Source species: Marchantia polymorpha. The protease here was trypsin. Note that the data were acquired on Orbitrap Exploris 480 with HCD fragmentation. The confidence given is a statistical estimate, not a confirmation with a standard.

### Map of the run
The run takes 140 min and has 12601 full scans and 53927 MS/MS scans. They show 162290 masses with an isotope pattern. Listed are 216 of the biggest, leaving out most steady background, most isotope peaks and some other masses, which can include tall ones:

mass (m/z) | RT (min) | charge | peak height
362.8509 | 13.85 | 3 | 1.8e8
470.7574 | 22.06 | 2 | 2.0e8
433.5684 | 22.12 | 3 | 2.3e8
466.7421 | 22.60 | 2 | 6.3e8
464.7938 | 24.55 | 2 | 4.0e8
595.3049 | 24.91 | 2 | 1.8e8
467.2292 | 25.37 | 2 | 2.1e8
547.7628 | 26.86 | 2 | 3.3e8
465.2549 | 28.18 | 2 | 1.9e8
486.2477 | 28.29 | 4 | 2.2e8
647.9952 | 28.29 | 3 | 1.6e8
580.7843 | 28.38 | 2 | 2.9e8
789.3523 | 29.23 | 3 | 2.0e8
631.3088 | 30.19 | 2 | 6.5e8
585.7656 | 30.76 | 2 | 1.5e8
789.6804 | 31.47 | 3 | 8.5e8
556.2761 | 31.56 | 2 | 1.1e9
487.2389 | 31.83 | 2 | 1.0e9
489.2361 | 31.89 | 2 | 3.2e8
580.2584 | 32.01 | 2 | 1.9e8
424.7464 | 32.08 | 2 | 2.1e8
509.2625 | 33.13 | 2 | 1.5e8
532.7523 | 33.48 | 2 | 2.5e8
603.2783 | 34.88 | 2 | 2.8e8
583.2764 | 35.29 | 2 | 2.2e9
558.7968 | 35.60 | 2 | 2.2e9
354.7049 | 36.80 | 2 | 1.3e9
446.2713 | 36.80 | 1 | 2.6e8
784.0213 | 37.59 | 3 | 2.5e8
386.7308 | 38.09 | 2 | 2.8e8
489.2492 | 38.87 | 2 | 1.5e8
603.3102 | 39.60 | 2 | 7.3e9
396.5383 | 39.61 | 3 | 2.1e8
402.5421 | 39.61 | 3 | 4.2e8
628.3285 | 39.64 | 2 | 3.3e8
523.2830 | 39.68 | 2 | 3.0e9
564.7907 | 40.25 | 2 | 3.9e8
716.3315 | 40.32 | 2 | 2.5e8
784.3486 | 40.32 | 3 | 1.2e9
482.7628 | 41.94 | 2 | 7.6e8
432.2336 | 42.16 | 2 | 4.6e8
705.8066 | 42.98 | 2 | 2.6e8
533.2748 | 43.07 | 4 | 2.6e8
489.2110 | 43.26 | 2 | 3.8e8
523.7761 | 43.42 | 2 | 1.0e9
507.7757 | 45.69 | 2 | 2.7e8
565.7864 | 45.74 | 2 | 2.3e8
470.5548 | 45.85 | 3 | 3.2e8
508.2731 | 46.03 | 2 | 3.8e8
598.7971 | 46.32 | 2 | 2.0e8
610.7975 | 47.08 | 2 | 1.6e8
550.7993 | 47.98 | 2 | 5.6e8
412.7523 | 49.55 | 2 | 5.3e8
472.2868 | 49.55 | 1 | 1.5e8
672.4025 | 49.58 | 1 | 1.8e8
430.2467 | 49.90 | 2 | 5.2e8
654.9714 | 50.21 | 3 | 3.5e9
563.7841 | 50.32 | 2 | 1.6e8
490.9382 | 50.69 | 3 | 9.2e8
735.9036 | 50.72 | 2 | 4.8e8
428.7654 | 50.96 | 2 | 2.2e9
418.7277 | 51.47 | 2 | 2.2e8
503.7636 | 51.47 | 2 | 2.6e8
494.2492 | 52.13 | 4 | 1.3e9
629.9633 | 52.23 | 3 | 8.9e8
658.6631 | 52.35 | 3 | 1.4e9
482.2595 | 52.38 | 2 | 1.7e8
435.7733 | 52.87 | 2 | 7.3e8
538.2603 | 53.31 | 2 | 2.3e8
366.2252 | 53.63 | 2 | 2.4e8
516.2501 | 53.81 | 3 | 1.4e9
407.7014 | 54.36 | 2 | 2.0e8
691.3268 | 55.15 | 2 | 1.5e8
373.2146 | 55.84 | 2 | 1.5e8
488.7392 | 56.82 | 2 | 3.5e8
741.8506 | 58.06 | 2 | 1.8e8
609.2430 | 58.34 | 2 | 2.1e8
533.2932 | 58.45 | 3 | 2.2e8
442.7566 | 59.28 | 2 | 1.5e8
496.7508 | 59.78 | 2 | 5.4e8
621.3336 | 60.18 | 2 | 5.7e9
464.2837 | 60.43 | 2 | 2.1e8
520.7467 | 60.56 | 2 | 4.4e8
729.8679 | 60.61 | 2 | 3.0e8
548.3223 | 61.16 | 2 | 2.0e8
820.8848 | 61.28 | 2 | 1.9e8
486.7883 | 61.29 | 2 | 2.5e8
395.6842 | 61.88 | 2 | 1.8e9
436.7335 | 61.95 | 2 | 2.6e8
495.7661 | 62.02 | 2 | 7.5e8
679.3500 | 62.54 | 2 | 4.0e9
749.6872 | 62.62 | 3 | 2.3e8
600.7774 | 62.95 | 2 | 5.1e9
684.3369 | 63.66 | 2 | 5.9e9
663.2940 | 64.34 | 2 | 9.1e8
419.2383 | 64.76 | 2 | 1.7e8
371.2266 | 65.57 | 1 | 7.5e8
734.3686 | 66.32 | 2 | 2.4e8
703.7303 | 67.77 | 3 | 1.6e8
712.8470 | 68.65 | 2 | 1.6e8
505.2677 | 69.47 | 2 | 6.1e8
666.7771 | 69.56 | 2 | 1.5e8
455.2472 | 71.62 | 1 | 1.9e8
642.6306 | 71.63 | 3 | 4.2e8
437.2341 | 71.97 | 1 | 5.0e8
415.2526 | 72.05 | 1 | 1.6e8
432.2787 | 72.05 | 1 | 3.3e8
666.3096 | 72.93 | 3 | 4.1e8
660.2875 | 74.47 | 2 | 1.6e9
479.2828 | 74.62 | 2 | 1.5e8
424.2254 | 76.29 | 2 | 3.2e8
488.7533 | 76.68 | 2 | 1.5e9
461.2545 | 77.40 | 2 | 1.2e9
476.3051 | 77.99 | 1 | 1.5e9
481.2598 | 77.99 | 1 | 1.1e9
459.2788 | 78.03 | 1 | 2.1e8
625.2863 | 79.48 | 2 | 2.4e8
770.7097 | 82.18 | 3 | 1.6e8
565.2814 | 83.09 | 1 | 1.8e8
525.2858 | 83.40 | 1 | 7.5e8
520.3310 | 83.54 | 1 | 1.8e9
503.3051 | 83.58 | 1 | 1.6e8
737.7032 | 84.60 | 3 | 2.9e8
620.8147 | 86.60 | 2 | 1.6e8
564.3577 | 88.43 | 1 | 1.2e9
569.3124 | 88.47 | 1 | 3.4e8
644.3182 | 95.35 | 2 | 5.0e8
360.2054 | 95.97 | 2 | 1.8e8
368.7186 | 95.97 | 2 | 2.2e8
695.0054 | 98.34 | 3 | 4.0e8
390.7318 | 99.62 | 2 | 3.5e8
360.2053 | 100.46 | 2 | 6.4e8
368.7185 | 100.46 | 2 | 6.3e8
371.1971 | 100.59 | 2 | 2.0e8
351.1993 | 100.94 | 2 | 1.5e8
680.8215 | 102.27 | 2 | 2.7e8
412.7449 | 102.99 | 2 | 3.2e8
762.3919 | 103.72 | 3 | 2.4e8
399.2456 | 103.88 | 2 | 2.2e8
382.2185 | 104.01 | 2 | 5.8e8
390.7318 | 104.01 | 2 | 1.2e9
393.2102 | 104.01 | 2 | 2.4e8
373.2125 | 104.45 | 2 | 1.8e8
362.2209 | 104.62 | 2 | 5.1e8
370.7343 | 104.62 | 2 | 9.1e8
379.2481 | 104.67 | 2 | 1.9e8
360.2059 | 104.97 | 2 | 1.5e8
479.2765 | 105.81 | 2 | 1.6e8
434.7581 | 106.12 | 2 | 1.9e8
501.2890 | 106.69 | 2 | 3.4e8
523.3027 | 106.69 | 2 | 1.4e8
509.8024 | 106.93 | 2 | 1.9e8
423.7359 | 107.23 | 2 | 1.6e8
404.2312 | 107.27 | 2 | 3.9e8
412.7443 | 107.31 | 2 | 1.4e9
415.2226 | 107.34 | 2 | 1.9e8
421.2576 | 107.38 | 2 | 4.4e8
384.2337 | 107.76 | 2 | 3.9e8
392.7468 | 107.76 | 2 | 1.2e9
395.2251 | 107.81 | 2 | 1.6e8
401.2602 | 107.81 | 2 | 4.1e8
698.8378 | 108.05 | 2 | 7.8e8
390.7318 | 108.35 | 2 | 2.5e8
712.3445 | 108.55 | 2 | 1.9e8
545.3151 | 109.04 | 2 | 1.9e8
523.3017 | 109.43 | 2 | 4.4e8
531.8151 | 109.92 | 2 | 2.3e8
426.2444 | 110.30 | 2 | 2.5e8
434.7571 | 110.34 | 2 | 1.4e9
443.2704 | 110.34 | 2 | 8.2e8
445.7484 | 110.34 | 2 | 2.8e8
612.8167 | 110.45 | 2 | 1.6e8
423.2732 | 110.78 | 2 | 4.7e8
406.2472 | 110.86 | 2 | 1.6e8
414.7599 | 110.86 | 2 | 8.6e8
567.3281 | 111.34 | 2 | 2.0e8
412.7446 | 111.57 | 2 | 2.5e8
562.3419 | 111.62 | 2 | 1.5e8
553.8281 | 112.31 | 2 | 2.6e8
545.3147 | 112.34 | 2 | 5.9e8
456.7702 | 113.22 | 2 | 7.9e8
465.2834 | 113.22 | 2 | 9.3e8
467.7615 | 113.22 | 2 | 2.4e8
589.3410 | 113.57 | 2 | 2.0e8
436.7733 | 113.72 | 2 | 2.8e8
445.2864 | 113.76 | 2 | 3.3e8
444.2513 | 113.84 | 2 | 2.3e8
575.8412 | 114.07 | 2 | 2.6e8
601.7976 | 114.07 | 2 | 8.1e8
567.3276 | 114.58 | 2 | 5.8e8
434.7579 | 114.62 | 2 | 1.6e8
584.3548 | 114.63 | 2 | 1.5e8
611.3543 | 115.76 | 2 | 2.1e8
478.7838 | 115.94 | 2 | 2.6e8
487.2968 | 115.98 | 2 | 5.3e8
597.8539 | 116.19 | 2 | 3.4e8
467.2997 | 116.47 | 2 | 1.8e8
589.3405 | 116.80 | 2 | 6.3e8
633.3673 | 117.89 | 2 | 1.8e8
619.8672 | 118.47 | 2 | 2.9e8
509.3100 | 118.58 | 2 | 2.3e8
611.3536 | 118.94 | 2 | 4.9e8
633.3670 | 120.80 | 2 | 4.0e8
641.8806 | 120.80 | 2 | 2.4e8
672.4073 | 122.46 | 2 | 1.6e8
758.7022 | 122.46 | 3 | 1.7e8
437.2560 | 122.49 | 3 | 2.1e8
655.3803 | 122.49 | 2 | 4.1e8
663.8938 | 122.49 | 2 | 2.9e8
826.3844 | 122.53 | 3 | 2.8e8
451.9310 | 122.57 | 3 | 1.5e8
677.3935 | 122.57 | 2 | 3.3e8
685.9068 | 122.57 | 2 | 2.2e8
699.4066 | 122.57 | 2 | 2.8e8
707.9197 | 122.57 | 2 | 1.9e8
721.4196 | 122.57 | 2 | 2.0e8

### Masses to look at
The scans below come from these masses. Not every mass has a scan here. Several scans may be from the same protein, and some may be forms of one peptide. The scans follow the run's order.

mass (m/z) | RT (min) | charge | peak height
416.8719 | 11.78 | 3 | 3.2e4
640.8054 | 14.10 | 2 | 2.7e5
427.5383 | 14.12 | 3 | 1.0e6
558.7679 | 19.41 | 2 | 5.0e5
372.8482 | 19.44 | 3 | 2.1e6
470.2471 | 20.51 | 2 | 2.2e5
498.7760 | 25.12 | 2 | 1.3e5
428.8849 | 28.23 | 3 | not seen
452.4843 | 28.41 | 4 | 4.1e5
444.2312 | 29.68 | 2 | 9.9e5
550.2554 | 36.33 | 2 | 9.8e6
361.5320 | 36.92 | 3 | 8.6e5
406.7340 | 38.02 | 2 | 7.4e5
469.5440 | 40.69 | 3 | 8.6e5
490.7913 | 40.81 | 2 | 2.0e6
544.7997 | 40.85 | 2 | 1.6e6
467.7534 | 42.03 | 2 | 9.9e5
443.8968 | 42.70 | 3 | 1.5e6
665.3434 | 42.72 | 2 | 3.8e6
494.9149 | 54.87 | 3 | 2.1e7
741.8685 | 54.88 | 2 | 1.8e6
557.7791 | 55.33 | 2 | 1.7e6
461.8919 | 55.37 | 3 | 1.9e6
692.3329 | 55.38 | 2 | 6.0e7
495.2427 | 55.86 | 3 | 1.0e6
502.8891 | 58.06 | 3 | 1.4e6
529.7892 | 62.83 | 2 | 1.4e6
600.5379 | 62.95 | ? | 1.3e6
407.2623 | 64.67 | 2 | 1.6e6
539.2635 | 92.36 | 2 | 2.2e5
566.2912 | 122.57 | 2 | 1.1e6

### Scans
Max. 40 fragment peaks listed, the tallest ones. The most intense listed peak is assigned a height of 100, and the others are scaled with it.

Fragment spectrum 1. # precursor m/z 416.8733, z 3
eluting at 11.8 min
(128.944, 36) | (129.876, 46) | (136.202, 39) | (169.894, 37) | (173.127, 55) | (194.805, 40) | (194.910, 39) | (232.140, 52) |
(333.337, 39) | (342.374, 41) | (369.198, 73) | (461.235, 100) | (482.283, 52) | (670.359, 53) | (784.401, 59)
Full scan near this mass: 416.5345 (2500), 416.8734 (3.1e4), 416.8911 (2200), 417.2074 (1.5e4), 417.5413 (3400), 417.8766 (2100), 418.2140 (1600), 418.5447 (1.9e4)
Peak assignments: y2 (232.140) | y3 (369.198) | y8²⁺ (461.235) | y4 (482.283) | y6 (670.359) | y7 (784.401)
Possible peptides:
* TPEHNTSLHGR	0.99
Source protein: Uncharacterized protein (Mp_1g28850, A0AAF6AVC8)

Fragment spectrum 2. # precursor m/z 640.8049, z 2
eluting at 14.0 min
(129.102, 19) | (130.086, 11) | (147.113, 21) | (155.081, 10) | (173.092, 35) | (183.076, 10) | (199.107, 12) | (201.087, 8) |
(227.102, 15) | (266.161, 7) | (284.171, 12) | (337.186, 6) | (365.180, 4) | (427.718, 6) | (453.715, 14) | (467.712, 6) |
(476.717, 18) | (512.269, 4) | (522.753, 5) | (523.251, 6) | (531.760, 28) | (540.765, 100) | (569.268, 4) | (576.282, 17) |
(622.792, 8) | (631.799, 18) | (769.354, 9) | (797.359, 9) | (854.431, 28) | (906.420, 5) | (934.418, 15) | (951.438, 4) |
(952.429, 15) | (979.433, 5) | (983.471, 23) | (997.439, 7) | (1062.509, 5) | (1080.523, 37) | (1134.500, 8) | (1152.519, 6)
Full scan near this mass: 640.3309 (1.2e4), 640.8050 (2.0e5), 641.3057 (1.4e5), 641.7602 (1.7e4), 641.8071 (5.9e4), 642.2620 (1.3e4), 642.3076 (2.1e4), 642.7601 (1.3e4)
Peak assignments: y1-H2O (129.102) | y1-NH3 (130.086) | y1 (147.113) | a2 (173.092) | b2-H2O (183.076) | internal PE-CO (199.107) | b2 (201.087) | internal PE (227.102) | y2-H2O (266.161) | y2 (284.171) | y7²⁺ (427.718) | y4 (512.269) | y9-H2O²⁺ (531.760) | y9²⁺ (540.765) | internal PEGER (569.268) | y10²⁺ (576.282) | precursor-H2O²⁺ (631.799) | b7 (769.354) | y7 (854.431) | b9-H2O (979.433) | y8 (983.471) | b9 (997.439) | y9-H2O (1062.509) | y9 (1080.523) | b10 (1134.500)
Possible peptides:
* EAPEGERPMHK	0.99
Source protein: Uncharacterized protein (AXG93_537s1040, A0A176WE81)

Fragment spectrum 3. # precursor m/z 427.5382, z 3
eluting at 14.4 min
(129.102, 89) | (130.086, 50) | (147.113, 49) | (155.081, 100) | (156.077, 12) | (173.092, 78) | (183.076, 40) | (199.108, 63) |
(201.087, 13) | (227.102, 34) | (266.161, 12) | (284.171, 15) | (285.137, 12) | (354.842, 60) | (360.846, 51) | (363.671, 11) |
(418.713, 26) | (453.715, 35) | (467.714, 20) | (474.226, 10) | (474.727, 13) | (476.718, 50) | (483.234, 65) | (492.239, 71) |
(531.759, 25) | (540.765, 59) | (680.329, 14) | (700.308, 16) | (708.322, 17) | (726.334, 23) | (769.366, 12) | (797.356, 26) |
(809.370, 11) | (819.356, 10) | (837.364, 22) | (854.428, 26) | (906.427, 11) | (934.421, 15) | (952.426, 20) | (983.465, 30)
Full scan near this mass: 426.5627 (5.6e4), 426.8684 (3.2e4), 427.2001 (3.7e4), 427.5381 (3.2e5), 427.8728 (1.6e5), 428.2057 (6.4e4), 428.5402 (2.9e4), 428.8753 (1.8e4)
Same neutral mass as scan 2, in a different charge state and at about the same time. The peaks in common include scan 2's b2, y1, y2, y7, y8 and y9²⁺.
Peak assignments: y1-H2O (129.102) | y1-NH3 (130.086) | y1 (147.113) | a2 (173.092) | b2-H2O (183.076) | internal PE-CO (199.108) | b2 (201.087) | internal PE (227.102) | y2-H2O (266.161) | y2 (284.171) | y9³⁺ (360.846) | y7-H2O²⁺ (418.713) | y8-H2O²⁺ (483.234) | y8²⁺ (492.239) | y9-H2O²⁺ (531.759) | y9²⁺ (540.765) | y7 (854.428) | y8 (983.465)
Possible peptides:
* EAPEGERPMHK	0.99
Source protein: Uncharacterized protein (AXG93_537s1040, A0A176WE81)

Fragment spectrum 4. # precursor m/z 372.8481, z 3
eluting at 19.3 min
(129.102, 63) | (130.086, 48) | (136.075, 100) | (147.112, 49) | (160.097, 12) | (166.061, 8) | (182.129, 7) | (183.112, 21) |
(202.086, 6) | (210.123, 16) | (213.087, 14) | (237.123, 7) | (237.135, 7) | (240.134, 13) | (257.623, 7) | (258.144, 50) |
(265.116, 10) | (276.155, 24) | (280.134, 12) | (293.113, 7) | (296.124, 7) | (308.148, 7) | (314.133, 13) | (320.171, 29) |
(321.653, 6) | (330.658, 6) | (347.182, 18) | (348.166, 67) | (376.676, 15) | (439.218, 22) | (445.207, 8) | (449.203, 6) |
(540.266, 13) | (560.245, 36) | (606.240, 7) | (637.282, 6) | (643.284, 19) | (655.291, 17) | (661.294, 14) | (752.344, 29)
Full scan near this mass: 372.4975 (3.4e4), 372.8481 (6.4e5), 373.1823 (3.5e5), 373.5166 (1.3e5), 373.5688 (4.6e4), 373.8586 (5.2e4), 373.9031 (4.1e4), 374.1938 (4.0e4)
Peak assignments: y1-H2O (129.102) | y1-NH3 (130.086) | Y immonium (136.075) | y1 (147.112) | b2-H2O (210.123) | internal PD (213.087) | internal TY-CO (237.123) | internal VH (237.135) | y2-H2O (258.144) | internal TY (265.116) | y2 (276.155) | b5-H2O²⁺ (280.134) | internal YE (293.113) | internal PDT-H2O (296.124) | internal PDT (314.133) | b6-H2O²⁺ (330.658) | b3-H2O (347.182) | b3-NH3 (348.166) | y6²⁺ (376.676) | y3 (439.218) | y7²⁺ (445.207) | y4 (540.266) | b5-NH3 (560.245) | internal PDTYE (606.240) | y5-H2O (637.282) | y5 (655.291) | b6-NH3 (661.294) | y6 (752.344)
Possible peptides:
* QVHPDTYEK	0.99
Source protein: Uncharacterized protein (AXG93_537s1040, A0A176WE81)

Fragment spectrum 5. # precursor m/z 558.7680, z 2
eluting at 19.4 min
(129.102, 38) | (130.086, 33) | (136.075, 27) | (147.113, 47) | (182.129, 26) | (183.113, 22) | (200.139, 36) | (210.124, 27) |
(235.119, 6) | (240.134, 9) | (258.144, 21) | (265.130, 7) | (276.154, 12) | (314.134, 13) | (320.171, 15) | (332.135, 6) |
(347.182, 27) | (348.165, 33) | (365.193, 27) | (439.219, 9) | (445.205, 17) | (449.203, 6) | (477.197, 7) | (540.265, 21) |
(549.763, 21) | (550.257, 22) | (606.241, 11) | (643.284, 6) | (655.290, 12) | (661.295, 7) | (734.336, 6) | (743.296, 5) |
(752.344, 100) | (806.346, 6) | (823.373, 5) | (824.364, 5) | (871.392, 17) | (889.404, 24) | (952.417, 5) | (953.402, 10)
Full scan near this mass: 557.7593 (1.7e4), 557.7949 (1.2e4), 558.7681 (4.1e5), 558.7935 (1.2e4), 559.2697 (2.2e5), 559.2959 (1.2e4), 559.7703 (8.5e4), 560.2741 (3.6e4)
The same neutral mass as scan 4, in a different charge state and at about the same time. Recurring here: scan 4's y1, y2, y3, y4, y5, y6 and y7²⁺.
Peak assignments: y1-H2O (129.102) | y1-NH3 (130.086) | Y immonium (136.075) | y1 (147.113) | a2 (200.139) | b2-H2O (210.124) | internal HP (235.119) | y2-H2O (258.144) | y2 (276.154) | internal PDT (314.134) | b3-H2O (347.182) | b3-NH3 (348.165) | b3 (365.193) | y3 (439.219) | y7²⁺ (445.205) | b8-NH3²⁺ (477.197) | y4 (540.265) | precursor-H2O²⁺ (549.763) | precursor-NH3²⁺ (550.257) | internal PDTYE (606.241) | y5 (655.290) | b6-NH3 (661.295) | y6-H2O (734.336) | y6 (752.344) | b7-H2O (823.373) | b7-NH3 (824.364) | y7-H2O (871.392) | y7 (889.404) | b8-H2O (952.417) | b8-NH3 (953.402)
Possible peptides:
* QVHPDTYEK	0.99
Source protein: Uncharacterized protein (AXG93_537s1040, A0A176WE81)

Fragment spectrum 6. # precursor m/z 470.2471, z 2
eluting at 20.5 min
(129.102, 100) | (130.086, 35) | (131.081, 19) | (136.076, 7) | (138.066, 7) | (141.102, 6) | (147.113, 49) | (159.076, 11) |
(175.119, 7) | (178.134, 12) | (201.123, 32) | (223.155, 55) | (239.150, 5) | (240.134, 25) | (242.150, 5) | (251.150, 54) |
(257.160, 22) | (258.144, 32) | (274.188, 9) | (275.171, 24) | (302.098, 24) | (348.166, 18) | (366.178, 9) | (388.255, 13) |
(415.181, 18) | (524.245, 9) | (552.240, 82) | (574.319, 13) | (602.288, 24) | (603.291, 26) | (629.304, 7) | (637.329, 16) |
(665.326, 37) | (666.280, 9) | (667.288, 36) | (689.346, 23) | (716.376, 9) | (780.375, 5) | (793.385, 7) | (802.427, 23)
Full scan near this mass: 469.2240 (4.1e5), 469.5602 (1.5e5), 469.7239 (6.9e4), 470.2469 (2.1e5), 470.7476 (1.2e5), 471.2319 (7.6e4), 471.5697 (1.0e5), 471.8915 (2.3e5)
Peak assignments: y1-H2O (129.102) | y1-NH3 (130.086) | y1 (147.113) | a2 (223.155) | internal IQ (242.150) | b2 (251.150) | y2-H2O (257.160) | y2-NH3 (258.144) | y2 (275.171) | internal DGE (302.098) | b3-H2O (348.166) | b3 (366.178) | y3 (388.255) | internal LDGE (415.181) | a5 (524.245) | b5 (552.240) | y5 (574.319) | a6 (637.329) | b6 (665.326) | y6 (689.346) | b7 (793.385) | y7 (802.427)
Possible peptides:
* HLDGEIQK	0.99
Source protein: Uncharacterized protein (AXG93_4242s1160, A0A176VVL7)

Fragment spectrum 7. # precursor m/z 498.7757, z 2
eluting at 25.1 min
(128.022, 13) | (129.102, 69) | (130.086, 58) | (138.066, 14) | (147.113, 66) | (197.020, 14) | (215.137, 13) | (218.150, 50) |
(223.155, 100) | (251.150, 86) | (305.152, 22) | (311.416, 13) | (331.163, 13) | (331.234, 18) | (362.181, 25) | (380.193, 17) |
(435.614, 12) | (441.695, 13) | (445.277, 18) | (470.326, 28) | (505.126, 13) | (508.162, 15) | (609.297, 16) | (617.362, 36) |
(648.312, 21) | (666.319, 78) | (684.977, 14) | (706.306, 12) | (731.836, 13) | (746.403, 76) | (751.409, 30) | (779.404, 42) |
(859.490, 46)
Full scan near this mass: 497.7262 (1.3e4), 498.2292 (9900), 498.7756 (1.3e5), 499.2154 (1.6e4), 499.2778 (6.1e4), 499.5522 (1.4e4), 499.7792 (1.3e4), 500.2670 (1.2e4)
Peak assignments: y1-H2O (129.102) | y1-NH3 (130.086) | y1 (147.113) | y2 (218.150) | a2 (223.155) | b2 (251.150) | b6²⁺ (305.152) | y3 (331.234) | b3-H2O (362.181) | b3 (380.193) | y5 (445.277) | b6 (609.297) | y7 (617.362) | b7-H2O (648.312) | b7 (666.319) | y8 (746.403) | a8 (751.409) | b8 (779.404) | y9 (859.490)
Possible peptides:
* HLETAGGLAK	0.99
Source protein: Gamma-soluble NSF attachment protein (AXG93_3310s1130, A0A176W0X5)

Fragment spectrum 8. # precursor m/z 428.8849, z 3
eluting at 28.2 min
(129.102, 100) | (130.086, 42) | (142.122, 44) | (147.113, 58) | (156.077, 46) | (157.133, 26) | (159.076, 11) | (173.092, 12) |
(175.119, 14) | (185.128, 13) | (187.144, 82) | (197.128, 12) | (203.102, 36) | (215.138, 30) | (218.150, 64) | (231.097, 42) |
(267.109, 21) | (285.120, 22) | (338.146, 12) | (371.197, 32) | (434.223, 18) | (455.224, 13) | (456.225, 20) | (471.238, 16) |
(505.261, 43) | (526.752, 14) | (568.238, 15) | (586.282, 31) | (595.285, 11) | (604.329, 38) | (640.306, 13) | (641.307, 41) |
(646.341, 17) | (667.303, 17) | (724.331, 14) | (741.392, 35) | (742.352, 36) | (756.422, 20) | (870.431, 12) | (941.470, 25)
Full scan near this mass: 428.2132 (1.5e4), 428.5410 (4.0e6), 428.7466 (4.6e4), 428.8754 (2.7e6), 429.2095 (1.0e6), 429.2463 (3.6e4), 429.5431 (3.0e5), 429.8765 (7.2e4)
Peak assignments: y1-H2O (129.102) | y1-NH3 (130.086) | y1 (147.113) | internal AS (159.076) | a2 (187.144) | b2-H2O (197.128) | internal TE-CO (203.102) | b2 (215.138) | y2 (218.150) | internal TE (231.097) | internal EH (267.109) | internal AEH (338.146) | y7²⁺ (371.197) | y4 (434.223) | y9²⁺ (471.238) | y5 (505.261) | y10-H2O²⁺ (526.752) | y11²⁺ (586.282) | y6 (604.329) | y7 (741.392) | y8 (870.431) | y9 (941.470)
Possible peptides:
* ITEAEHVASEAK	0.99
Source protein: Uncharacterized protein (AXG93_4242s1160, A0A176VVL7)

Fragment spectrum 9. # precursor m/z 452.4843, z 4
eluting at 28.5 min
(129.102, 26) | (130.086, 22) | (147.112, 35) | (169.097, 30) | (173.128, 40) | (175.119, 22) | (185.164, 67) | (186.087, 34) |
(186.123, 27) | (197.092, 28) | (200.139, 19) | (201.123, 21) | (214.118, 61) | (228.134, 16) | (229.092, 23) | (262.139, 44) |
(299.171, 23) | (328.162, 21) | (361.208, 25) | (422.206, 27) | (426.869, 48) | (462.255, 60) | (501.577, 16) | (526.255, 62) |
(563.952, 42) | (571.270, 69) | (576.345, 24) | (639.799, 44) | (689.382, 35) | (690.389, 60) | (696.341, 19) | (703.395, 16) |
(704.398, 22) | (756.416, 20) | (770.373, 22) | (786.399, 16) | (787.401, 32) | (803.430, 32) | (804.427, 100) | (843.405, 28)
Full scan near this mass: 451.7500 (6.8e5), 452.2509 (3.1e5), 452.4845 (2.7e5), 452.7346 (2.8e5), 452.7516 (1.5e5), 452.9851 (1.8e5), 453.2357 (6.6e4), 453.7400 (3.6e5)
Peak assignments: none made
Possible peptides: unknown
Several fragments fit a peptide of similar m/z: VNNITVDK, 2+, precursor 451.75. Ions: y1 (147.112) | b2 (214.118) | y2 (262.139) | b3 (328.162) | y3 (361.208) | y4 (462.255) | y6 (689.382) | y7 (803.430)

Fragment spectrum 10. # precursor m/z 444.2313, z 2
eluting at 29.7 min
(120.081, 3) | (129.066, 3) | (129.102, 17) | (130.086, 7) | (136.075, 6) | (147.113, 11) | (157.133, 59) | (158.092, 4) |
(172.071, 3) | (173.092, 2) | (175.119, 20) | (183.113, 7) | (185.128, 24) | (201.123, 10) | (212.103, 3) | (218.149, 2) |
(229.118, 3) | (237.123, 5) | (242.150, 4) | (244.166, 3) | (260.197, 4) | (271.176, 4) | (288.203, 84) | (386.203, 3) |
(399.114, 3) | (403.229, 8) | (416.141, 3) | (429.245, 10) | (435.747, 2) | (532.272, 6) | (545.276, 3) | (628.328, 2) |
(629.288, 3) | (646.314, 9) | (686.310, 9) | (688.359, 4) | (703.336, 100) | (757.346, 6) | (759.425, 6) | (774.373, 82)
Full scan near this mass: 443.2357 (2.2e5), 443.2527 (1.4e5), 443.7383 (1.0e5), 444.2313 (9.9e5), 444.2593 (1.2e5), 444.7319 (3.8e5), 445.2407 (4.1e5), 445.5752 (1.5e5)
Peak assignments: internal AG (129.066) | a2 (157.133) | y1-NH3 (158.092) | internal GN (172.071) | y1 (175.119) | b2 (185.128) | internal DI-CO (201.123) | internal DI (229.118) | b3 (242.150) | y2-NH3 (271.176) | y2 (288.203) | y3-NH3 (386.203) | y3 (403.229) | internal GNED (416.141) | y4 (532.272) | y5-NH3 (629.288) | y5 (646.314) | y6-NH3 (686.310) | y6 (703.336) | y7-NH3 (757.346) | y7 (774.373)
Possible peptides:
* LAGNEDIR	0.99
Source protein: CUE domain-containing protein (AXG93_1420s1070, A0A176VWQ8)

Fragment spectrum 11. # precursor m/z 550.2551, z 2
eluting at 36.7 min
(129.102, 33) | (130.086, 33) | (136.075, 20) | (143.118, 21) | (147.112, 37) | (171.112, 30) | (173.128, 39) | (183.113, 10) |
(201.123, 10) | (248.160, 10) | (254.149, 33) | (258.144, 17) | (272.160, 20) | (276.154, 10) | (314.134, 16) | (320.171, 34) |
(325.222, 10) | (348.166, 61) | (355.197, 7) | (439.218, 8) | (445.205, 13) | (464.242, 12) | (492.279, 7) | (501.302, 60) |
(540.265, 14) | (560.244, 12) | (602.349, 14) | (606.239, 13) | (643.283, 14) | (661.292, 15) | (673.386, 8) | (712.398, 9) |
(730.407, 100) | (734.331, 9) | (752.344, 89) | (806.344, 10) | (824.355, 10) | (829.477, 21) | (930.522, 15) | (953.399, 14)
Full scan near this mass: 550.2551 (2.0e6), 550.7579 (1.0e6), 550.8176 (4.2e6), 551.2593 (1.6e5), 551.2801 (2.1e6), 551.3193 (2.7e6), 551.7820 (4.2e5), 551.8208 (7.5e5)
Compared with scan 5, this peptide measures about 17.03 Da lighter. The peaks in common include scan 5's y1, y2, y3, y4, y6 and y7²⁺. Shifted by that mass: that scan's b3 to 348.166.
Peak assignments: y1-H2O (129.102) | y1-NH3 (130.086) | Y immonium (136.075) | y1 (147.112) | a2 (183.113) | y2-H2O (258.144) | y2 (276.154) | internal PDT (314.134) | a3 (320.171) | b3 (348.166) | y3 (439.218) | y7²⁺ (445.205) | y4 (540.265) | b5 (560.244) | internal PDTYE (606.239) | b6-H2O (643.283) | b6 (661.292) | y6-H2O (734.331) | y6 (752.344) | b7-H2O (806.344) | b7 (824.355) | b8 (953.399)
Possible peptides:
* (pyro)-QVHPDTYEK	0.99
Source protein: Uncharacterized protein (AXG93_537s1040, A0A176WE81)
Looks chimeric with: VATVGATPGVTK, 2+, precursor 550.82. Ions: b2 (171.112) | y2 (248.160) | b3 (272.160) | y5 (501.302) | y6 (602.349) | y7 (673.386) | y8 (730.407) | y9 (829.477) | y10 (930.522)

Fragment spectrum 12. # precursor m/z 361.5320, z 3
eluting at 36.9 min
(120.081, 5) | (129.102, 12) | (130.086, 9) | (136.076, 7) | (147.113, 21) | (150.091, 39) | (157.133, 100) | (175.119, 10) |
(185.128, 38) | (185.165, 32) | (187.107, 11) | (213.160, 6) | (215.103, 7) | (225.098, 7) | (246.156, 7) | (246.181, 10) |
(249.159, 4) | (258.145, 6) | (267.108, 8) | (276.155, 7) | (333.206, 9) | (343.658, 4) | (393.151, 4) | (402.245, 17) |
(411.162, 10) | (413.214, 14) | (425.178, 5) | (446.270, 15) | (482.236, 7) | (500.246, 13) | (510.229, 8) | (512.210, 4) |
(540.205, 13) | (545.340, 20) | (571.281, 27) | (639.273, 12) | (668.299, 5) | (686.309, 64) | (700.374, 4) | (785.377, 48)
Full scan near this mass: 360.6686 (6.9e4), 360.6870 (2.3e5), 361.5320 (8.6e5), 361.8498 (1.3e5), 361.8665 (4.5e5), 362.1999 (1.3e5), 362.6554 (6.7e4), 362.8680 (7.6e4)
Peak assignments: y1-H2O (129.102) | y1-NH3 (130.086) | y1 (147.113) | a2 (157.133) | b2 (185.128) | internal IV-CO (185.165) | internal VD-CO (187.107) | internal IV (213.160) | internal VD (215.103) | internal SH (225.098) | y2-H2O (258.145) | internal HE (267.108) | y2 (276.155) | y6²⁺ (343.658) | internal DASH (411.162) | y3 (413.214) | internal ASHE (425.178) | y4-H2O (482.236) | y4 (500.246) | y5 (571.281) | y6-H2O (668.299) | y6 (686.309) | y7 (785.377)
Possible peptides:
* LAIVDASHEK	0.99
Source protein: Flavodoxin-like domain-containing protein (AXG93_4461s1430, A0A176WRJ6)

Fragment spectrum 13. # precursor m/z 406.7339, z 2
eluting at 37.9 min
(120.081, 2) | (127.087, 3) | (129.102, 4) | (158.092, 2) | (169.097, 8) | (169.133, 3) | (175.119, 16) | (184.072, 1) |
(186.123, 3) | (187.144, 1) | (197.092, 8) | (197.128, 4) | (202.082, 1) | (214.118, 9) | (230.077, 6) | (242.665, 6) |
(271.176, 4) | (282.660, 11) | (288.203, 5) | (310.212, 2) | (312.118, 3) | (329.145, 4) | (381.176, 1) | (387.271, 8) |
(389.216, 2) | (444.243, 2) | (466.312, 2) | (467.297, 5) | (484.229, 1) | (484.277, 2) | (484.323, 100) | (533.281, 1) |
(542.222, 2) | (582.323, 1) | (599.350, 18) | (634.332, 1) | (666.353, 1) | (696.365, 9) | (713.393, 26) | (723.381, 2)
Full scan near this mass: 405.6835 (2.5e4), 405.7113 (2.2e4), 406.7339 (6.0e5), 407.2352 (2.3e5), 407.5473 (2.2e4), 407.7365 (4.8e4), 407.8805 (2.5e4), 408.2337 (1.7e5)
Peak assignments: y1-NH3 (158.092) | internal PV-CO (169.133) | y1 (175.119) | a2 (186.123) | b2-NH3 (197.092) | internal PV (197.128) | internal ND-CO (202.082) | b2 (214.118) | internal ND (230.077) | y4²⁺ (242.665) | y2-NH3 (271.176) | y2 (288.203) | internal PVL (310.212) | b3-NH3 (312.118) | b3 (329.145) | y3 (387.271) | y4-H2O (466.312) | y4-NH3 (467.297) | y4 (484.323) | y5-NH3 (582.323) | y5 (599.350) | y6-NH3 (696.365) | y6 (713.393)
Possible peptides:
* VNDPVLR	0.99
Source protein: V-type proton ATPase catalytic subunit A (AXG93_3506s1250, A0A176VMB8)

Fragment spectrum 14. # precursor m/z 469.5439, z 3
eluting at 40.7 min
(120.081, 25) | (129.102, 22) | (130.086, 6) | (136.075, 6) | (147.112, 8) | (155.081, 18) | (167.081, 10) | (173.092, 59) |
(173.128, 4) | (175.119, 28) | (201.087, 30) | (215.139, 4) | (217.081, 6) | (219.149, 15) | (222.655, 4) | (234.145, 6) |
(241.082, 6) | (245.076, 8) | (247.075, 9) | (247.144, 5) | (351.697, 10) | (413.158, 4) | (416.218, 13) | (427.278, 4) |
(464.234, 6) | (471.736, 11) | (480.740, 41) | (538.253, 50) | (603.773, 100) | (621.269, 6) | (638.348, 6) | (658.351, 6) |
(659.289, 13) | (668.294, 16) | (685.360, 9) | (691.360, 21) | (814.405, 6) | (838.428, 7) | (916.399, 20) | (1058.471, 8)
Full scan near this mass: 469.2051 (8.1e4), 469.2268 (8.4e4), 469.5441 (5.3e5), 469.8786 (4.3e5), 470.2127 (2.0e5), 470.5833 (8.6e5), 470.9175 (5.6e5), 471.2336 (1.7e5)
Peak assignments: a2 (173.092) | y1 (175.119) | b2 (201.087) | internal DE-CO (217.081) | y3²⁺ (222.655) | internal DE (245.076) | internal MD (247.075) | y5²⁺ (351.697) | y6²⁺ (416.218) | y3-NH3 (427.278) | y7-H2O²⁺ (471.736) | y7²⁺ (480.740) | y8²⁺ (538.253) | y9²⁺ (603.773) | y10-H2O²⁺ (659.289) | y10²⁺ (668.294) | y5-NH3 (685.360) | y6-NH3 (814.405) | y8-NH3 (1058.471)
Possible peptides:
* AEMDEEEELRR	0.99
Source protein: UBX domain-containing protein (Mp_7g13780, A0AAF6BZA8)

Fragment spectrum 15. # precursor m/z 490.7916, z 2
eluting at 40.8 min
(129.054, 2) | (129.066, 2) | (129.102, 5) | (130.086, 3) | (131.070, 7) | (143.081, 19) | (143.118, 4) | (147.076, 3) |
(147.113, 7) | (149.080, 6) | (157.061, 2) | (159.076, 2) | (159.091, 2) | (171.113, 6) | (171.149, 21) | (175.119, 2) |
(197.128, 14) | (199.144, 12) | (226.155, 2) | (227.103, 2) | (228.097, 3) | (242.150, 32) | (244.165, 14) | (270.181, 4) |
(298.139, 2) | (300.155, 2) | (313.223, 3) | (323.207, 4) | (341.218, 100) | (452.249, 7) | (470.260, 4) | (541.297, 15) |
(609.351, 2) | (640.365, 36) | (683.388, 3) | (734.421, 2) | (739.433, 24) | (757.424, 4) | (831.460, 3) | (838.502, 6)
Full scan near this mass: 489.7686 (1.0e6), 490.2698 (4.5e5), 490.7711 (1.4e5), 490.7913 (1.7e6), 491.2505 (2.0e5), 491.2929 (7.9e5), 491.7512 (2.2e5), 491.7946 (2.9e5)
Peak assignments: y1-H2O (129.102) | y1-NH3 (130.086) | b2 (143.081) | internal AV-CO (143.118) | y1 (147.113) | internal AV (171.113) | internal VV-CO (171.149) | internal VV (199.144) | y2-H2O (226.155) | internal EP (227.103) | b3 (242.150) | y2 (244.165) | internal AVV (270.181) | internal AEP (298.139) | internal VAE (300.155) | a4 (313.223) | b4-H2O (323.207) | b4 (341.218) | y4-H2O (452.249) | y4 (470.260) | y5 (541.297) | b7 (640.365) | y7 (739.433) | y8 (838.502)
Possible peptides:
* AAVVVAEPPK	0.99
Source protein: Flavodoxin-like domain-containing protein (AXG93_4461s1430, A0A176WRJ6)

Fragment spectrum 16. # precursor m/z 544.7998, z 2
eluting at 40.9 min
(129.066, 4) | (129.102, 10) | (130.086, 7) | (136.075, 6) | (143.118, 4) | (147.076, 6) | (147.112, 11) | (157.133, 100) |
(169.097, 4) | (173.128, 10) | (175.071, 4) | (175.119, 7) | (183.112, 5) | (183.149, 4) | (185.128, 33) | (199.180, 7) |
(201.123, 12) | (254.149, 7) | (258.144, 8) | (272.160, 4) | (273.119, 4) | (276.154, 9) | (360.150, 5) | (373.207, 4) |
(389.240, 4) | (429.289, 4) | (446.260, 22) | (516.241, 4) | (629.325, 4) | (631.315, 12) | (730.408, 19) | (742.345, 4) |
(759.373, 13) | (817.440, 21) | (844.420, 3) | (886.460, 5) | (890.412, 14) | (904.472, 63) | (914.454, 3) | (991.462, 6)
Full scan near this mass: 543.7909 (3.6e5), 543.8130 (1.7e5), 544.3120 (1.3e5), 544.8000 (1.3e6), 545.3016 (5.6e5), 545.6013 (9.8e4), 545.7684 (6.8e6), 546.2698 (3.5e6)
Peak assignments: y1-H2O (129.102) | y1-NH3 (130.086) | internal SS-CO (147.076) | y1 (147.112) | a2 (157.133) | internal SS (175.071) | b2 (185.128) | b3-H2O (254.149) | y2-H2O (258.144) | b3 (272.160) | internal SGQ (273.119) | y2 (276.154) | internal SSGQ (360.150) | y3 (389.240) | y4 (446.260) | y7 (730.408) | y8 (817.440) | y9-H2O (886.460) | y9 (904.472)
Possible peptides:
* ALSSGQVGIEK	0.99
Source protein: peptidylprolyl isomerase (AXG93_1406s1220, A0A176W0D8)
Looks chimeric with: VTMQNLNDR, 2+, precursor 545.77. Ions: y1 (175.119) | b2 (201.123) | y5 (631.315) | y6 (759.373) | y7 (890.412) | y8 (991.462)

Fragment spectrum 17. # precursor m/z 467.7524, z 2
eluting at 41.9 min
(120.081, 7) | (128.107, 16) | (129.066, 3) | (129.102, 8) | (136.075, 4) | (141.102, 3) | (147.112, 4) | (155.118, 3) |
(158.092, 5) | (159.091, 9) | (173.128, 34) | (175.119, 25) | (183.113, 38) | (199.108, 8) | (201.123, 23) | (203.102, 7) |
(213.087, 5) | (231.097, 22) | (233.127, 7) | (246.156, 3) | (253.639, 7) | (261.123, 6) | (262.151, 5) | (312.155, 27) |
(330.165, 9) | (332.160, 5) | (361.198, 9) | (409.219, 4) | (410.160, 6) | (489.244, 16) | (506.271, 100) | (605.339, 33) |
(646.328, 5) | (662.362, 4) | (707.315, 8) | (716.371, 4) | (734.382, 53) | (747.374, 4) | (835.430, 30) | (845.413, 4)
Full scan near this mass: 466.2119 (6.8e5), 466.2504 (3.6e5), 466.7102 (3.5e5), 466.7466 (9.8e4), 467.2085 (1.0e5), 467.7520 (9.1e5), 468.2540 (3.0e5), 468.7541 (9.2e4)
Peak assignments: Y immonium (136.075) | y1-NH3 (158.092) | a2 (173.128) | y1 (175.119) | b2-H2O (183.113) | b2 (201.123) | internal TE-CO (203.102) | internal TE-H2O (213.087) | internal TE (231.097) | internal PY-CO (233.127) | y2 (246.156) | y4²⁺ (253.639) | internal PY (261.123) | b3-H2O (312.155) | b3 (330.165) | internal PYA (332.160) | y3 (409.219) | y4-NH3 (489.244) | y4 (506.271) | y5 (605.339) | y6-H2O (716.371) | y6 (734.382) | y7 (835.430)
Possible peptides:
* VTEVPYAR	0.99
Source protein: HP domain-containing protein (Mp_1g24640, A0AAF6ATW4)

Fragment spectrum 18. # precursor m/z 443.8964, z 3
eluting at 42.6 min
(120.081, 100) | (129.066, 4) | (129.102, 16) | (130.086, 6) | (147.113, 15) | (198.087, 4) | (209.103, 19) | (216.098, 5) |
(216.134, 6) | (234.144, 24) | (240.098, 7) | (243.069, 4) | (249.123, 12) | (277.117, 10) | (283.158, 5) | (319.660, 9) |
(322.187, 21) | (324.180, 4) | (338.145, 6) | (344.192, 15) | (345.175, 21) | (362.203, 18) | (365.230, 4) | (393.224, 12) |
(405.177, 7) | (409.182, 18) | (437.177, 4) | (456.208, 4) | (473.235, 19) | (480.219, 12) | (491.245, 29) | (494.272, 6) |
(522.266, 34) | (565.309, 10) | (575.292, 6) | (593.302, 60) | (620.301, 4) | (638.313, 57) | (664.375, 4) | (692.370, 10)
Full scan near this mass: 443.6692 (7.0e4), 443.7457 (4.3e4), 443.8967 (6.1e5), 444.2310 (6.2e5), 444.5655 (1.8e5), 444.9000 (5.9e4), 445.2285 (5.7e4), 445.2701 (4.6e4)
Peak assignments: F immonium (120.081) | y1-H2O (129.102) | y1-NH3 (130.086) | y1 (147.113) | internal QS-H2O (198.087) | internal AH (209.103) | internal QS (216.098) | y2-H2O (216.134) | y2 (234.144) | internal FE-CO (249.123) | internal FE (277.117) | y5²⁺ (319.660) | b3 (322.187) | internal HAE (338.145) | y3-H2O (344.192) | y3-NH3 (345.175) | y3 (362.203) | a4 (365.230) | b4 (393.224) | internal FEQ (405.177) | internal AHAE (409.182) | y4-H2O (473.235) | y4 (491.245) | a5 (494.272) | b5 (522.266) | a6 (565.309) | b6-H2O (575.292) | b6 (593.302) | y5-H2O (620.301) | y5 (638.313) | a7 (664.375) | b7 (692.370)
Possible peptides:
* LAHAEAVFEQSK	0.99
Source protein: Uncharacterized protein (AXG93_537s1040, A0A176WE81)

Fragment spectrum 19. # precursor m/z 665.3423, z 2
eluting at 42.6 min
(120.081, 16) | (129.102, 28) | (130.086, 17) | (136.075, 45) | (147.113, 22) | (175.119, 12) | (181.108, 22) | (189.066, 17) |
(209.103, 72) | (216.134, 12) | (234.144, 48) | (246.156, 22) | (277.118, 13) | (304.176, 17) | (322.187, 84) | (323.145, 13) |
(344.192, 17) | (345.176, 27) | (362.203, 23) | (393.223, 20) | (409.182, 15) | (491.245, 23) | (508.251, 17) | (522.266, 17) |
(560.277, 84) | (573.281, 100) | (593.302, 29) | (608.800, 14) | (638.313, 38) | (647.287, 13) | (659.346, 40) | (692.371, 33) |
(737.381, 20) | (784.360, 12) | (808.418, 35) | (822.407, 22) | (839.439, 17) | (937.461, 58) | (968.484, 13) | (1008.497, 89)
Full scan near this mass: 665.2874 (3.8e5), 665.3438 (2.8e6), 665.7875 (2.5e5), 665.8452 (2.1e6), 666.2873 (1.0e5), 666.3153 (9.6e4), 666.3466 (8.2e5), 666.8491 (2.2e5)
The same neutral mass as scan 18, at another charge and at about the same time. Recurring here: scan 18's b5, b6, b7, y1, y2, y3, y4 and y5.
Peak assignments: F immonium (120.081) | y1-H2O (129.102) | y1-NH3 (130.086) | y1 (147.113) | internal AH-CO (181.108) | internal AH (209.103) | y2-H2O (216.134) | y2 (234.144) | internal FE (277.118) | b3-H2O (304.176) | b3 (322.187) | y3-H2O (344.192) | y3-NH3 (345.176) | y3 (362.203) | b4 (393.223) | internal AHAE (409.182) | y4 (491.245) | b5 (522.266) | y10²⁺ (573.281) | b6 (593.302) | y11²⁺ (608.800) | y5 (638.313) | b7 (692.371) | y6 (737.381) | y7 (808.418) | b8 (839.439) | y8 (937.461) | b9 (968.484) | y9 (1008.497)
Possible peptides:
* LAHAEAVFEQSK	0.99
Source protein: Uncharacterized protein (AXG93_537s1040, A0A176WE81)

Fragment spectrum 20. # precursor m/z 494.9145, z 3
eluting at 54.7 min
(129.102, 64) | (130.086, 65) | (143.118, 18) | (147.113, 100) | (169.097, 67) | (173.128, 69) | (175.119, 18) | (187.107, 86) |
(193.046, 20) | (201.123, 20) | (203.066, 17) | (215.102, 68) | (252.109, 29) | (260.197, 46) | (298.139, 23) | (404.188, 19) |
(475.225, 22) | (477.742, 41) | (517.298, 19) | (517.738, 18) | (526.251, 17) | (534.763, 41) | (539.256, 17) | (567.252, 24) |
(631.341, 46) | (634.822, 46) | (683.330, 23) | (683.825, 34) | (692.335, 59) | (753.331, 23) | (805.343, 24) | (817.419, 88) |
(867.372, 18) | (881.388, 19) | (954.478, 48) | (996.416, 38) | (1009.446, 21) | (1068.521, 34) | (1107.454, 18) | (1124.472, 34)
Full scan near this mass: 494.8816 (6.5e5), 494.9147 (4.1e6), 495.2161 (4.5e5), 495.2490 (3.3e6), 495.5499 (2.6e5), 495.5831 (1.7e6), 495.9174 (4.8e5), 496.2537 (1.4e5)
Peak assignments: y1-H2O (129.102) | y1-NH3 (130.086) | y1 (147.113) | internal SI-CO (173.128) | a2 (187.107) | internal SI (201.123) | internal DS (203.066) | b2 (215.102) | internal NH (252.109) | y2 (260.197) | y7²⁺ (477.742) | y4 (517.298) | y8-NH3²⁺ (526.251) | y8²⁺ (534.763) | y5 (631.341) | y10²⁺ (634.822) | y11-H2O²⁺ (683.330) | y11-NH3²⁺ (683.825) | y11²⁺ (692.335) | y6 (817.419) | y7 (954.478) | y8 (1068.521)
Possible peptides:
* VDSINHWNEQIK	0.99
Source protein: Uncharacterized protein (AXG93_537s1040, A0A176WE81)

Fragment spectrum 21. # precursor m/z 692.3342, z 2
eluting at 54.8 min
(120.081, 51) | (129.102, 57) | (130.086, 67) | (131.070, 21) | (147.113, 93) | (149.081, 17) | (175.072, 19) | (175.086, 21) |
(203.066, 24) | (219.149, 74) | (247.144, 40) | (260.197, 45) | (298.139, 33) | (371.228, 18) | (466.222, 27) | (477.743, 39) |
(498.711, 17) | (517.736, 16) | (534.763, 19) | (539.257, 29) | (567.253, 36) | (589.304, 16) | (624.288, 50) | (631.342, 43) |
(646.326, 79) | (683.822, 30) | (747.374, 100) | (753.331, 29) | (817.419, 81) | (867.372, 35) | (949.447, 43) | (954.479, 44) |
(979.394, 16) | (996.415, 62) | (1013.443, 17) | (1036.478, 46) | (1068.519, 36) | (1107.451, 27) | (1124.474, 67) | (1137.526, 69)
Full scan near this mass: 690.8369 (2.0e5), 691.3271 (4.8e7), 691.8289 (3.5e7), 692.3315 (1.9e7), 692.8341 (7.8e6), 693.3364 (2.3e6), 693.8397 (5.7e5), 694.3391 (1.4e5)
Compared with scan 20, the neutral mass is about 99.07 Da lighter. Shared peaks include scan 20's y1, y2, y5, y6, y7, y7²⁺, y8 and y8²⁺.
Peak assignments: y1-H2O (129.102) | y1-NH3 (130.086) | y1 (147.113) | a2 (175.072) | b2 (203.066) | y2 (260.197) | b3-H2O (298.139) | y3-NH3 (371.228) | y7²⁺ (477.743) | b8²⁺ (498.711) | y8²⁺ (534.763) | a5 (539.257) | b5 (567.253) | y5 (631.342) | precursor-NH3²⁺ (683.822) | b6 (753.331) | y6 (817.419) | b7 (867.372) | y7 (954.479) | b8-NH3 (979.394) | b8 (996.415) | y8 (1068.519) | b9-NH3 (1107.451) | b9 (1124.474)
Possible peptides:
* DSINHWNEQIK	0.99
Source protein: Uncharacterized protein (AXG93_537s1040, A0A176WE81)

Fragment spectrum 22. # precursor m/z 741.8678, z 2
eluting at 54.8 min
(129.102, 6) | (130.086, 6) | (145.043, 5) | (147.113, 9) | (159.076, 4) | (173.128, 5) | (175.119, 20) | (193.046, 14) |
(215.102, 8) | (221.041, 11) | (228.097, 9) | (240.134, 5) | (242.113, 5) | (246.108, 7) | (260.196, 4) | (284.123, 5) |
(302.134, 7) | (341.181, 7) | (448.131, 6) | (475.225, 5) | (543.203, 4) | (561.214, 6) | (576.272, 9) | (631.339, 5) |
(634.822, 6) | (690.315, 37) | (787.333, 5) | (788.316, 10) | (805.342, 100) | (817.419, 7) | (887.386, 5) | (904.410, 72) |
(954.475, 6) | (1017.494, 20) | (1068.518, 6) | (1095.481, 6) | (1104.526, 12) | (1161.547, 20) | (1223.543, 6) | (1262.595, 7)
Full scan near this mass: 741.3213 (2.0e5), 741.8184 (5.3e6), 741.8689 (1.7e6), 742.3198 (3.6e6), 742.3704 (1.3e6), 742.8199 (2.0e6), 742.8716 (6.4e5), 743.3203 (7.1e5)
Same neutral mass as scan 20, at another charge and at about the same time. The peaks in common include scan 20's b2, y1, y2, y5, y6, y7, y8 and y10²⁺.
Peak assignments: y1-H2O (129.102) | y1-NH3 (130.086) | y1 (147.113) | b2 (215.102) | y2 (260.196) | b3-H2O (284.123) | b3 (302.134) | y5 (631.339) | y10²⁺ (634.822) | y6 (817.419) | y7 (954.475) | y8 (1068.518) | b9 (1095.481) | b10 (1223.543)
Possible peptides:
* VDSINHWNEQIK	0.99
Source protein: Uncharacterized protein (AXG93_537s1040, A0A176WE81)

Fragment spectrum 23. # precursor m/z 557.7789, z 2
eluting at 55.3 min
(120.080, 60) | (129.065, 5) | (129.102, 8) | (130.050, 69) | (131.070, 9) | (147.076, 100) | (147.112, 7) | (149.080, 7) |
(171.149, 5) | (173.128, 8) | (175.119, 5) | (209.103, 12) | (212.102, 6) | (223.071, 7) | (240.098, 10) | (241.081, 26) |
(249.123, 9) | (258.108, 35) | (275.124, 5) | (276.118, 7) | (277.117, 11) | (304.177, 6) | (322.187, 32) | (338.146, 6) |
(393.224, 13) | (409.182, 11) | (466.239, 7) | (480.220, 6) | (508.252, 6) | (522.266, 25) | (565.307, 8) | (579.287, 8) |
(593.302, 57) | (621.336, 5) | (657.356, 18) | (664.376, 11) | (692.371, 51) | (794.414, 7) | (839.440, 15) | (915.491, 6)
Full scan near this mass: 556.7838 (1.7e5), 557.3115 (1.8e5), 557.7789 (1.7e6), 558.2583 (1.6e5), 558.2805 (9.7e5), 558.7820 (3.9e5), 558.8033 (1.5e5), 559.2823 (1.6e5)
Relative to scan 18, the neutral mass is about 215.12 Da lighter. Shared peaks include that scan's b3, b4, b5, b6 and b7. Shifted by that mass: scan 18's y3 to 147.076 (y1 here), y4 to 276.118 (y2 here).
Peak assignments: F immonium (120.080) | y1-H2O (129.065) | y1-NH3 (130.050) | y1 (147.076) | internal AH (209.103) | internal FE-CO (249.123) | y2-H2O (258.108) | y2 (276.118) | internal FE (277.117) | b3-H2O (304.177) | b3 (322.187) | internal HAE (338.146) | b4 (393.224) | internal AHAE (409.182) | b5 (522.266) | a6 (565.307) | b6 (593.302) | a7 (664.376) | b7 (692.371) | b8 (839.440)
Possible peptides:
* LAHAEAVFEQ	0.99
Source protein: Uncharacterized protein (AXG93_537s1040, A0A176WE81)

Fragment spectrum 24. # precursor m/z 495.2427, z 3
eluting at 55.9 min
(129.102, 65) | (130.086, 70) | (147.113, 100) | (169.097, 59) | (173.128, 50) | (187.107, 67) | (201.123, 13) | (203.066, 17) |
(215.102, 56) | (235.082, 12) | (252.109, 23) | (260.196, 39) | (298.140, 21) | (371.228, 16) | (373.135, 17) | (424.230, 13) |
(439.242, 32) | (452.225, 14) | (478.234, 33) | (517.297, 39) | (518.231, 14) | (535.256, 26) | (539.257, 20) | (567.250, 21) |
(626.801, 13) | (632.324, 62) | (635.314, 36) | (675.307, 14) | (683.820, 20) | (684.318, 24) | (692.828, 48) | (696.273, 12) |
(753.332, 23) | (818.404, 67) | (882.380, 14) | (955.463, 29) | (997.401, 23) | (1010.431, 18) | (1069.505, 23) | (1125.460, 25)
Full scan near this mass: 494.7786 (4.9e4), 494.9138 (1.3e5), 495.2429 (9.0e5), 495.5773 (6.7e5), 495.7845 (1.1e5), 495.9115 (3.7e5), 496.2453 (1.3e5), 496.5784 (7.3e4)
Compared with scan 20, this peptide measures about 0.98 Da heavier. Shared peaks include scan 20's b2, y1, y2 and y4. Moved by the same mass, divided by the ion's charge: that scan's y5 to 632.324, y6 to 818.404, y7 to 955.463, y7²⁺ to 478.234, y8 to 1069.505.
Peak assignments: y1-H2O (129.102) | y1-NH3 (130.086) | y1 (147.113) | internal SI-CO (173.128) | a2 (187.107) | internal SI (201.123) | internal DS (203.066) | b2 (215.102) | internal NH (252.109) | y2 (260.196) | y3-NH3 (371.228) | internal N(deam)EQ (373.135) | internal SINH (452.225) | y7²⁺ (478.234) | y4 (517.297) | y8²⁺ (535.256) | y10-NH3²⁺ (626.801) | y5 (632.324) | y10²⁺ (635.314) | y11-H2O²⁺ (683.820) | y11-NH3²⁺ (684.318) | y11²⁺ (692.828) | y6 (818.404) | y7 (955.463) | y8 (1069.505)
Possible peptides:
* VDSINHWN(deam)EQIK	0.98
Source protein: Uncharacterized protein (AXG93_537s1040, A0A176WE81)

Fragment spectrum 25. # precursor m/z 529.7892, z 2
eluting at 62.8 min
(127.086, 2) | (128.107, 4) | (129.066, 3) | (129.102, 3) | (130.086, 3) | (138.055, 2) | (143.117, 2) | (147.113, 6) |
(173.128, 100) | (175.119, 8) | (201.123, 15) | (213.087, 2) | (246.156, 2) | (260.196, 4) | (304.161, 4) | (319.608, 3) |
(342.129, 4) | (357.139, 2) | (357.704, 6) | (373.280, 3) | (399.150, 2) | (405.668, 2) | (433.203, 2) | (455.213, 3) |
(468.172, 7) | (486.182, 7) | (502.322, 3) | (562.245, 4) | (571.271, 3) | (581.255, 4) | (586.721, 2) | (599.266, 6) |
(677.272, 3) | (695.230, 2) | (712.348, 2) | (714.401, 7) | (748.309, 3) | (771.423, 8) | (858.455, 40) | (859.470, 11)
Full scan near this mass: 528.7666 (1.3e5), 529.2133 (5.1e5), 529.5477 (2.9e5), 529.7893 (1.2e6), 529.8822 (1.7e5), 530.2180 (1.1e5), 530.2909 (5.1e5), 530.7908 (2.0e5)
Peak assignments: y1-H2O (129.102) | y1-NH3 (130.086) | y1 (147.113) | a2 (173.128) | b2 (201.123) | internal PD (213.087) | y2 (260.196) | internal PDE (342.129) | internal SGPD (357.139) | y6²⁺ (357.704) | y3 (373.280) | internal GPDE (399.150) | internal PDEI (455.213) | y4 (502.322) | y6 (714.401) | y7 (771.423) | y8 (858.455)
Possible peptides:
* SISGPDEILK	0.99
Source protein: peptidylprolyl isomerase (AXG93_1406s1220, A0A176W0D8)

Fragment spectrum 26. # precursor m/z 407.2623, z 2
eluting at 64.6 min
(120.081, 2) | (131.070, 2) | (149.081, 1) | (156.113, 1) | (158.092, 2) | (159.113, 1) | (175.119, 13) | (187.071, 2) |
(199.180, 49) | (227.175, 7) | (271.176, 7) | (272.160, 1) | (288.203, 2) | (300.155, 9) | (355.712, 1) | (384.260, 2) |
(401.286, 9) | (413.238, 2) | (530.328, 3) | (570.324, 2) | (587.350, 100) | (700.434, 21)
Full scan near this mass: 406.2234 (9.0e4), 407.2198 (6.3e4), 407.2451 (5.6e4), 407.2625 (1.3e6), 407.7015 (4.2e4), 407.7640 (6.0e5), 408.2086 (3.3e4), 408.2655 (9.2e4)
Peak assignments: y1-NH3 (158.092) | y1 (175.119) | internal GE (187.071) | a2 (199.180) | b2 (227.175) | y2-NH3 (271.176) | y2 (288.203) | internal IGE (300.155) | y3-NH3 (384.260) | y3 (401.286) | b4 (413.238) | y4 (530.328) | y5-NH3 (570.324) | y5 (587.350) | y6 (700.434)
Possible peptides:
* LIGEIIR	0.98
Source protein: V-type proton ATPase catalytic subunit A (AXG93_3506s1250, A0A176VMB8)

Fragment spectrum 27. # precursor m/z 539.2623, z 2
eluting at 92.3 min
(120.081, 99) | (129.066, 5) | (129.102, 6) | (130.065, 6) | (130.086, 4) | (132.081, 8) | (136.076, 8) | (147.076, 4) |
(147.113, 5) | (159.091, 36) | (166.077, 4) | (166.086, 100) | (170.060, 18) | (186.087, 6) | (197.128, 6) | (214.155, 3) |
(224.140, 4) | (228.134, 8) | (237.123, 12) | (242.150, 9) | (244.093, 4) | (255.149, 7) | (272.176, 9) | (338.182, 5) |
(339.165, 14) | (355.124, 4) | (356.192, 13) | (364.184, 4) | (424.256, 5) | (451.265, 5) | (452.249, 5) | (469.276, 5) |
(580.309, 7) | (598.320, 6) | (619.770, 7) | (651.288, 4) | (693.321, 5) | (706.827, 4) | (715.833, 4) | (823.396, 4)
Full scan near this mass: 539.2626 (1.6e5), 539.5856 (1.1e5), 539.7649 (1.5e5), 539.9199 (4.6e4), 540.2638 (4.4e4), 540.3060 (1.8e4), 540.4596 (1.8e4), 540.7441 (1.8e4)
Peak assignments: F immonium (120.081) | internal GA (129.066) | y1 (166.086) | internal GGA (186.087) | a2 (214.155) | b2-H2O (224.140) | internal LN (228.134) | y2 (237.123) | b2 (242.150) | internal EGG (244.093) | b3-H2O (338.182) | b3-NH3 (339.165) | b3 (356.192) | b4-H2O (451.265) | b4-NH3 (452.249) | b4 (469.276) | b5-H2O (580.309) | b5 (598.320) | b8-H2O (823.396)
Possible peptides:
* QLNLEEGGAF	0.99
Source protein: peptidylprolyl isomerase (AXG93_1406s1220, A0A176W0D8)

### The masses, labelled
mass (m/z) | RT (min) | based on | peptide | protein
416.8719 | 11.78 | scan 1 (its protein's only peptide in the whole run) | TPEHNTSLHGR | Uncharacterized protein (A0AAF6AVC8) (rests on one peptide)
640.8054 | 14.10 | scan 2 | EAPEGERPMHK | Uncharacterized protein (A0A176WE81)
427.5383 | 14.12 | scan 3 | EAPEGERPMHK | Uncharacterized protein (A0A176WE81)
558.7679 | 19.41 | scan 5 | QVHPDTYEK | Uncharacterized protein (A0A176WE81)
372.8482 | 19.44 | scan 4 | QVHPDTYEK | Uncharacterized protein (A0A176WE81)
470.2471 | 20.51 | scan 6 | HLDGEIQK | Uncharacterized protein (A0A176VVL7)
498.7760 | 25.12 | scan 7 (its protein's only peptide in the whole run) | HLETAGGLAK | Gamma-soluble NSF attachment protein (A0A176W0X5) (rests on one peptide)
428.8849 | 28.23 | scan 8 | ITEAEHVASEAK | Uncharacterized protein (A0A176VVL7)
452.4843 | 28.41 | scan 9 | unknown | -
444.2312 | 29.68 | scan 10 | LAGNEDIR | CUE domain-containing protein (A0A176VWQ8)
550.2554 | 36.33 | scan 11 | (pyro)-QVHPDTYEK | Uncharacterized protein (A0A176WE81)
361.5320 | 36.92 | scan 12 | LAIVDASHEK | Flavodoxin-like domain-containing protein (A0A176WRJ6)
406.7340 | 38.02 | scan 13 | VNDPVLR | V-type proton ATPase catalytic subunit A (A0A176VMB8)
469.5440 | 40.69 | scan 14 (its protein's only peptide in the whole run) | AEMDEEEELRR | UBX domain-containing protein (A0AAF6BZA8) (rests on one peptide)
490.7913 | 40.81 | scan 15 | AAVVVAEPPK | Flavodoxin-like domain-containing protein (A0A176WRJ6)
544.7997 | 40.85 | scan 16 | ALSSGQVGIEK | peptidylprolyl isomerase (A0A176W0D8)
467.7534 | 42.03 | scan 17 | VTEVPYAR | HP domain-containing protein (A0AAF6ATW4)
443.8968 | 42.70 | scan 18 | LAHAEAVFEQSK | Uncharacterized protein (A0A176WE81)
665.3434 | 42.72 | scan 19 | LAHAEAVFEQSK | Uncharacterized protein (A0A176WE81)
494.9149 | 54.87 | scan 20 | VDSINHWNEQIK | Uncharacterized protein (A0A176WE81)
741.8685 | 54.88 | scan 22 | VDSINHWNEQIK | Uncharacterized protein (A0A176WE81)
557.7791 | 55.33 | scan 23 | LAHAEAVFEQ | Uncharacterized protein (A0A176WE81)
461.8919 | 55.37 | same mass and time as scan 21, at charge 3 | DSINHWNEQIK | Uncharacterized protein (A0A176WE81)
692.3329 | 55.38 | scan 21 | DSINHWNEQIK | Uncharacterized protein (A0A176WE81)
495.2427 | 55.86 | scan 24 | VDSINHWN(deam)EQIK | Uncharacterized protein (A0A176WE81)
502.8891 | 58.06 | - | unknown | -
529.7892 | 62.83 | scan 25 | SISGPDEILK | peptidylprolyl isomerase (A0A176W0D8)
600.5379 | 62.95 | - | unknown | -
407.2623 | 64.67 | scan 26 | LIGEIIR | V-type proton ATPase catalytic subunit A (A0A176VMB8)
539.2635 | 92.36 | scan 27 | QLNLEEGGAF | peptidylprolyl isomerase (A0A176W0D8)
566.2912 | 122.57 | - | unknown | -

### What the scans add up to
- Scans 2, 3, 4, 5, 11, 18, 19, 20, 21, 22, 23 and 24: 6 peptides of Uncharacterized protein (AXG93_537s1040, A0A176WE81). These scans cover residues 216-224, 248-259, 262-272 and 283-294 of its 757 residues.
- Scans 6 and 8: 2 peptides of Uncharacterized protein (AXG93_4242s1160, A0A176VVL7). These scans cover residues 638-649 and 766-773 of its 1234 residues.
- Scans 12 and 15: 2 peptides of Flavodoxin-like domain-containing protein (AXG93_4461s1430, A0A176WRJ6). These scans cover residues 79-88 and 147-156 of its 662 residues.
- Scans 13 and 26: 2 peptides of V-type proton ATPase catalytic subunit A (AXG93_3506s1250, A0A176VMB8). These scans cover residues 87-93 and 112-118 of its 1372 residues.
- Scans 16, 25 and 27: 3 peptides of peptidylprolyl isomerase (AXG93_1406s1220, A0A176W0D8). These scans cover residues 290-320 of its 427 residues.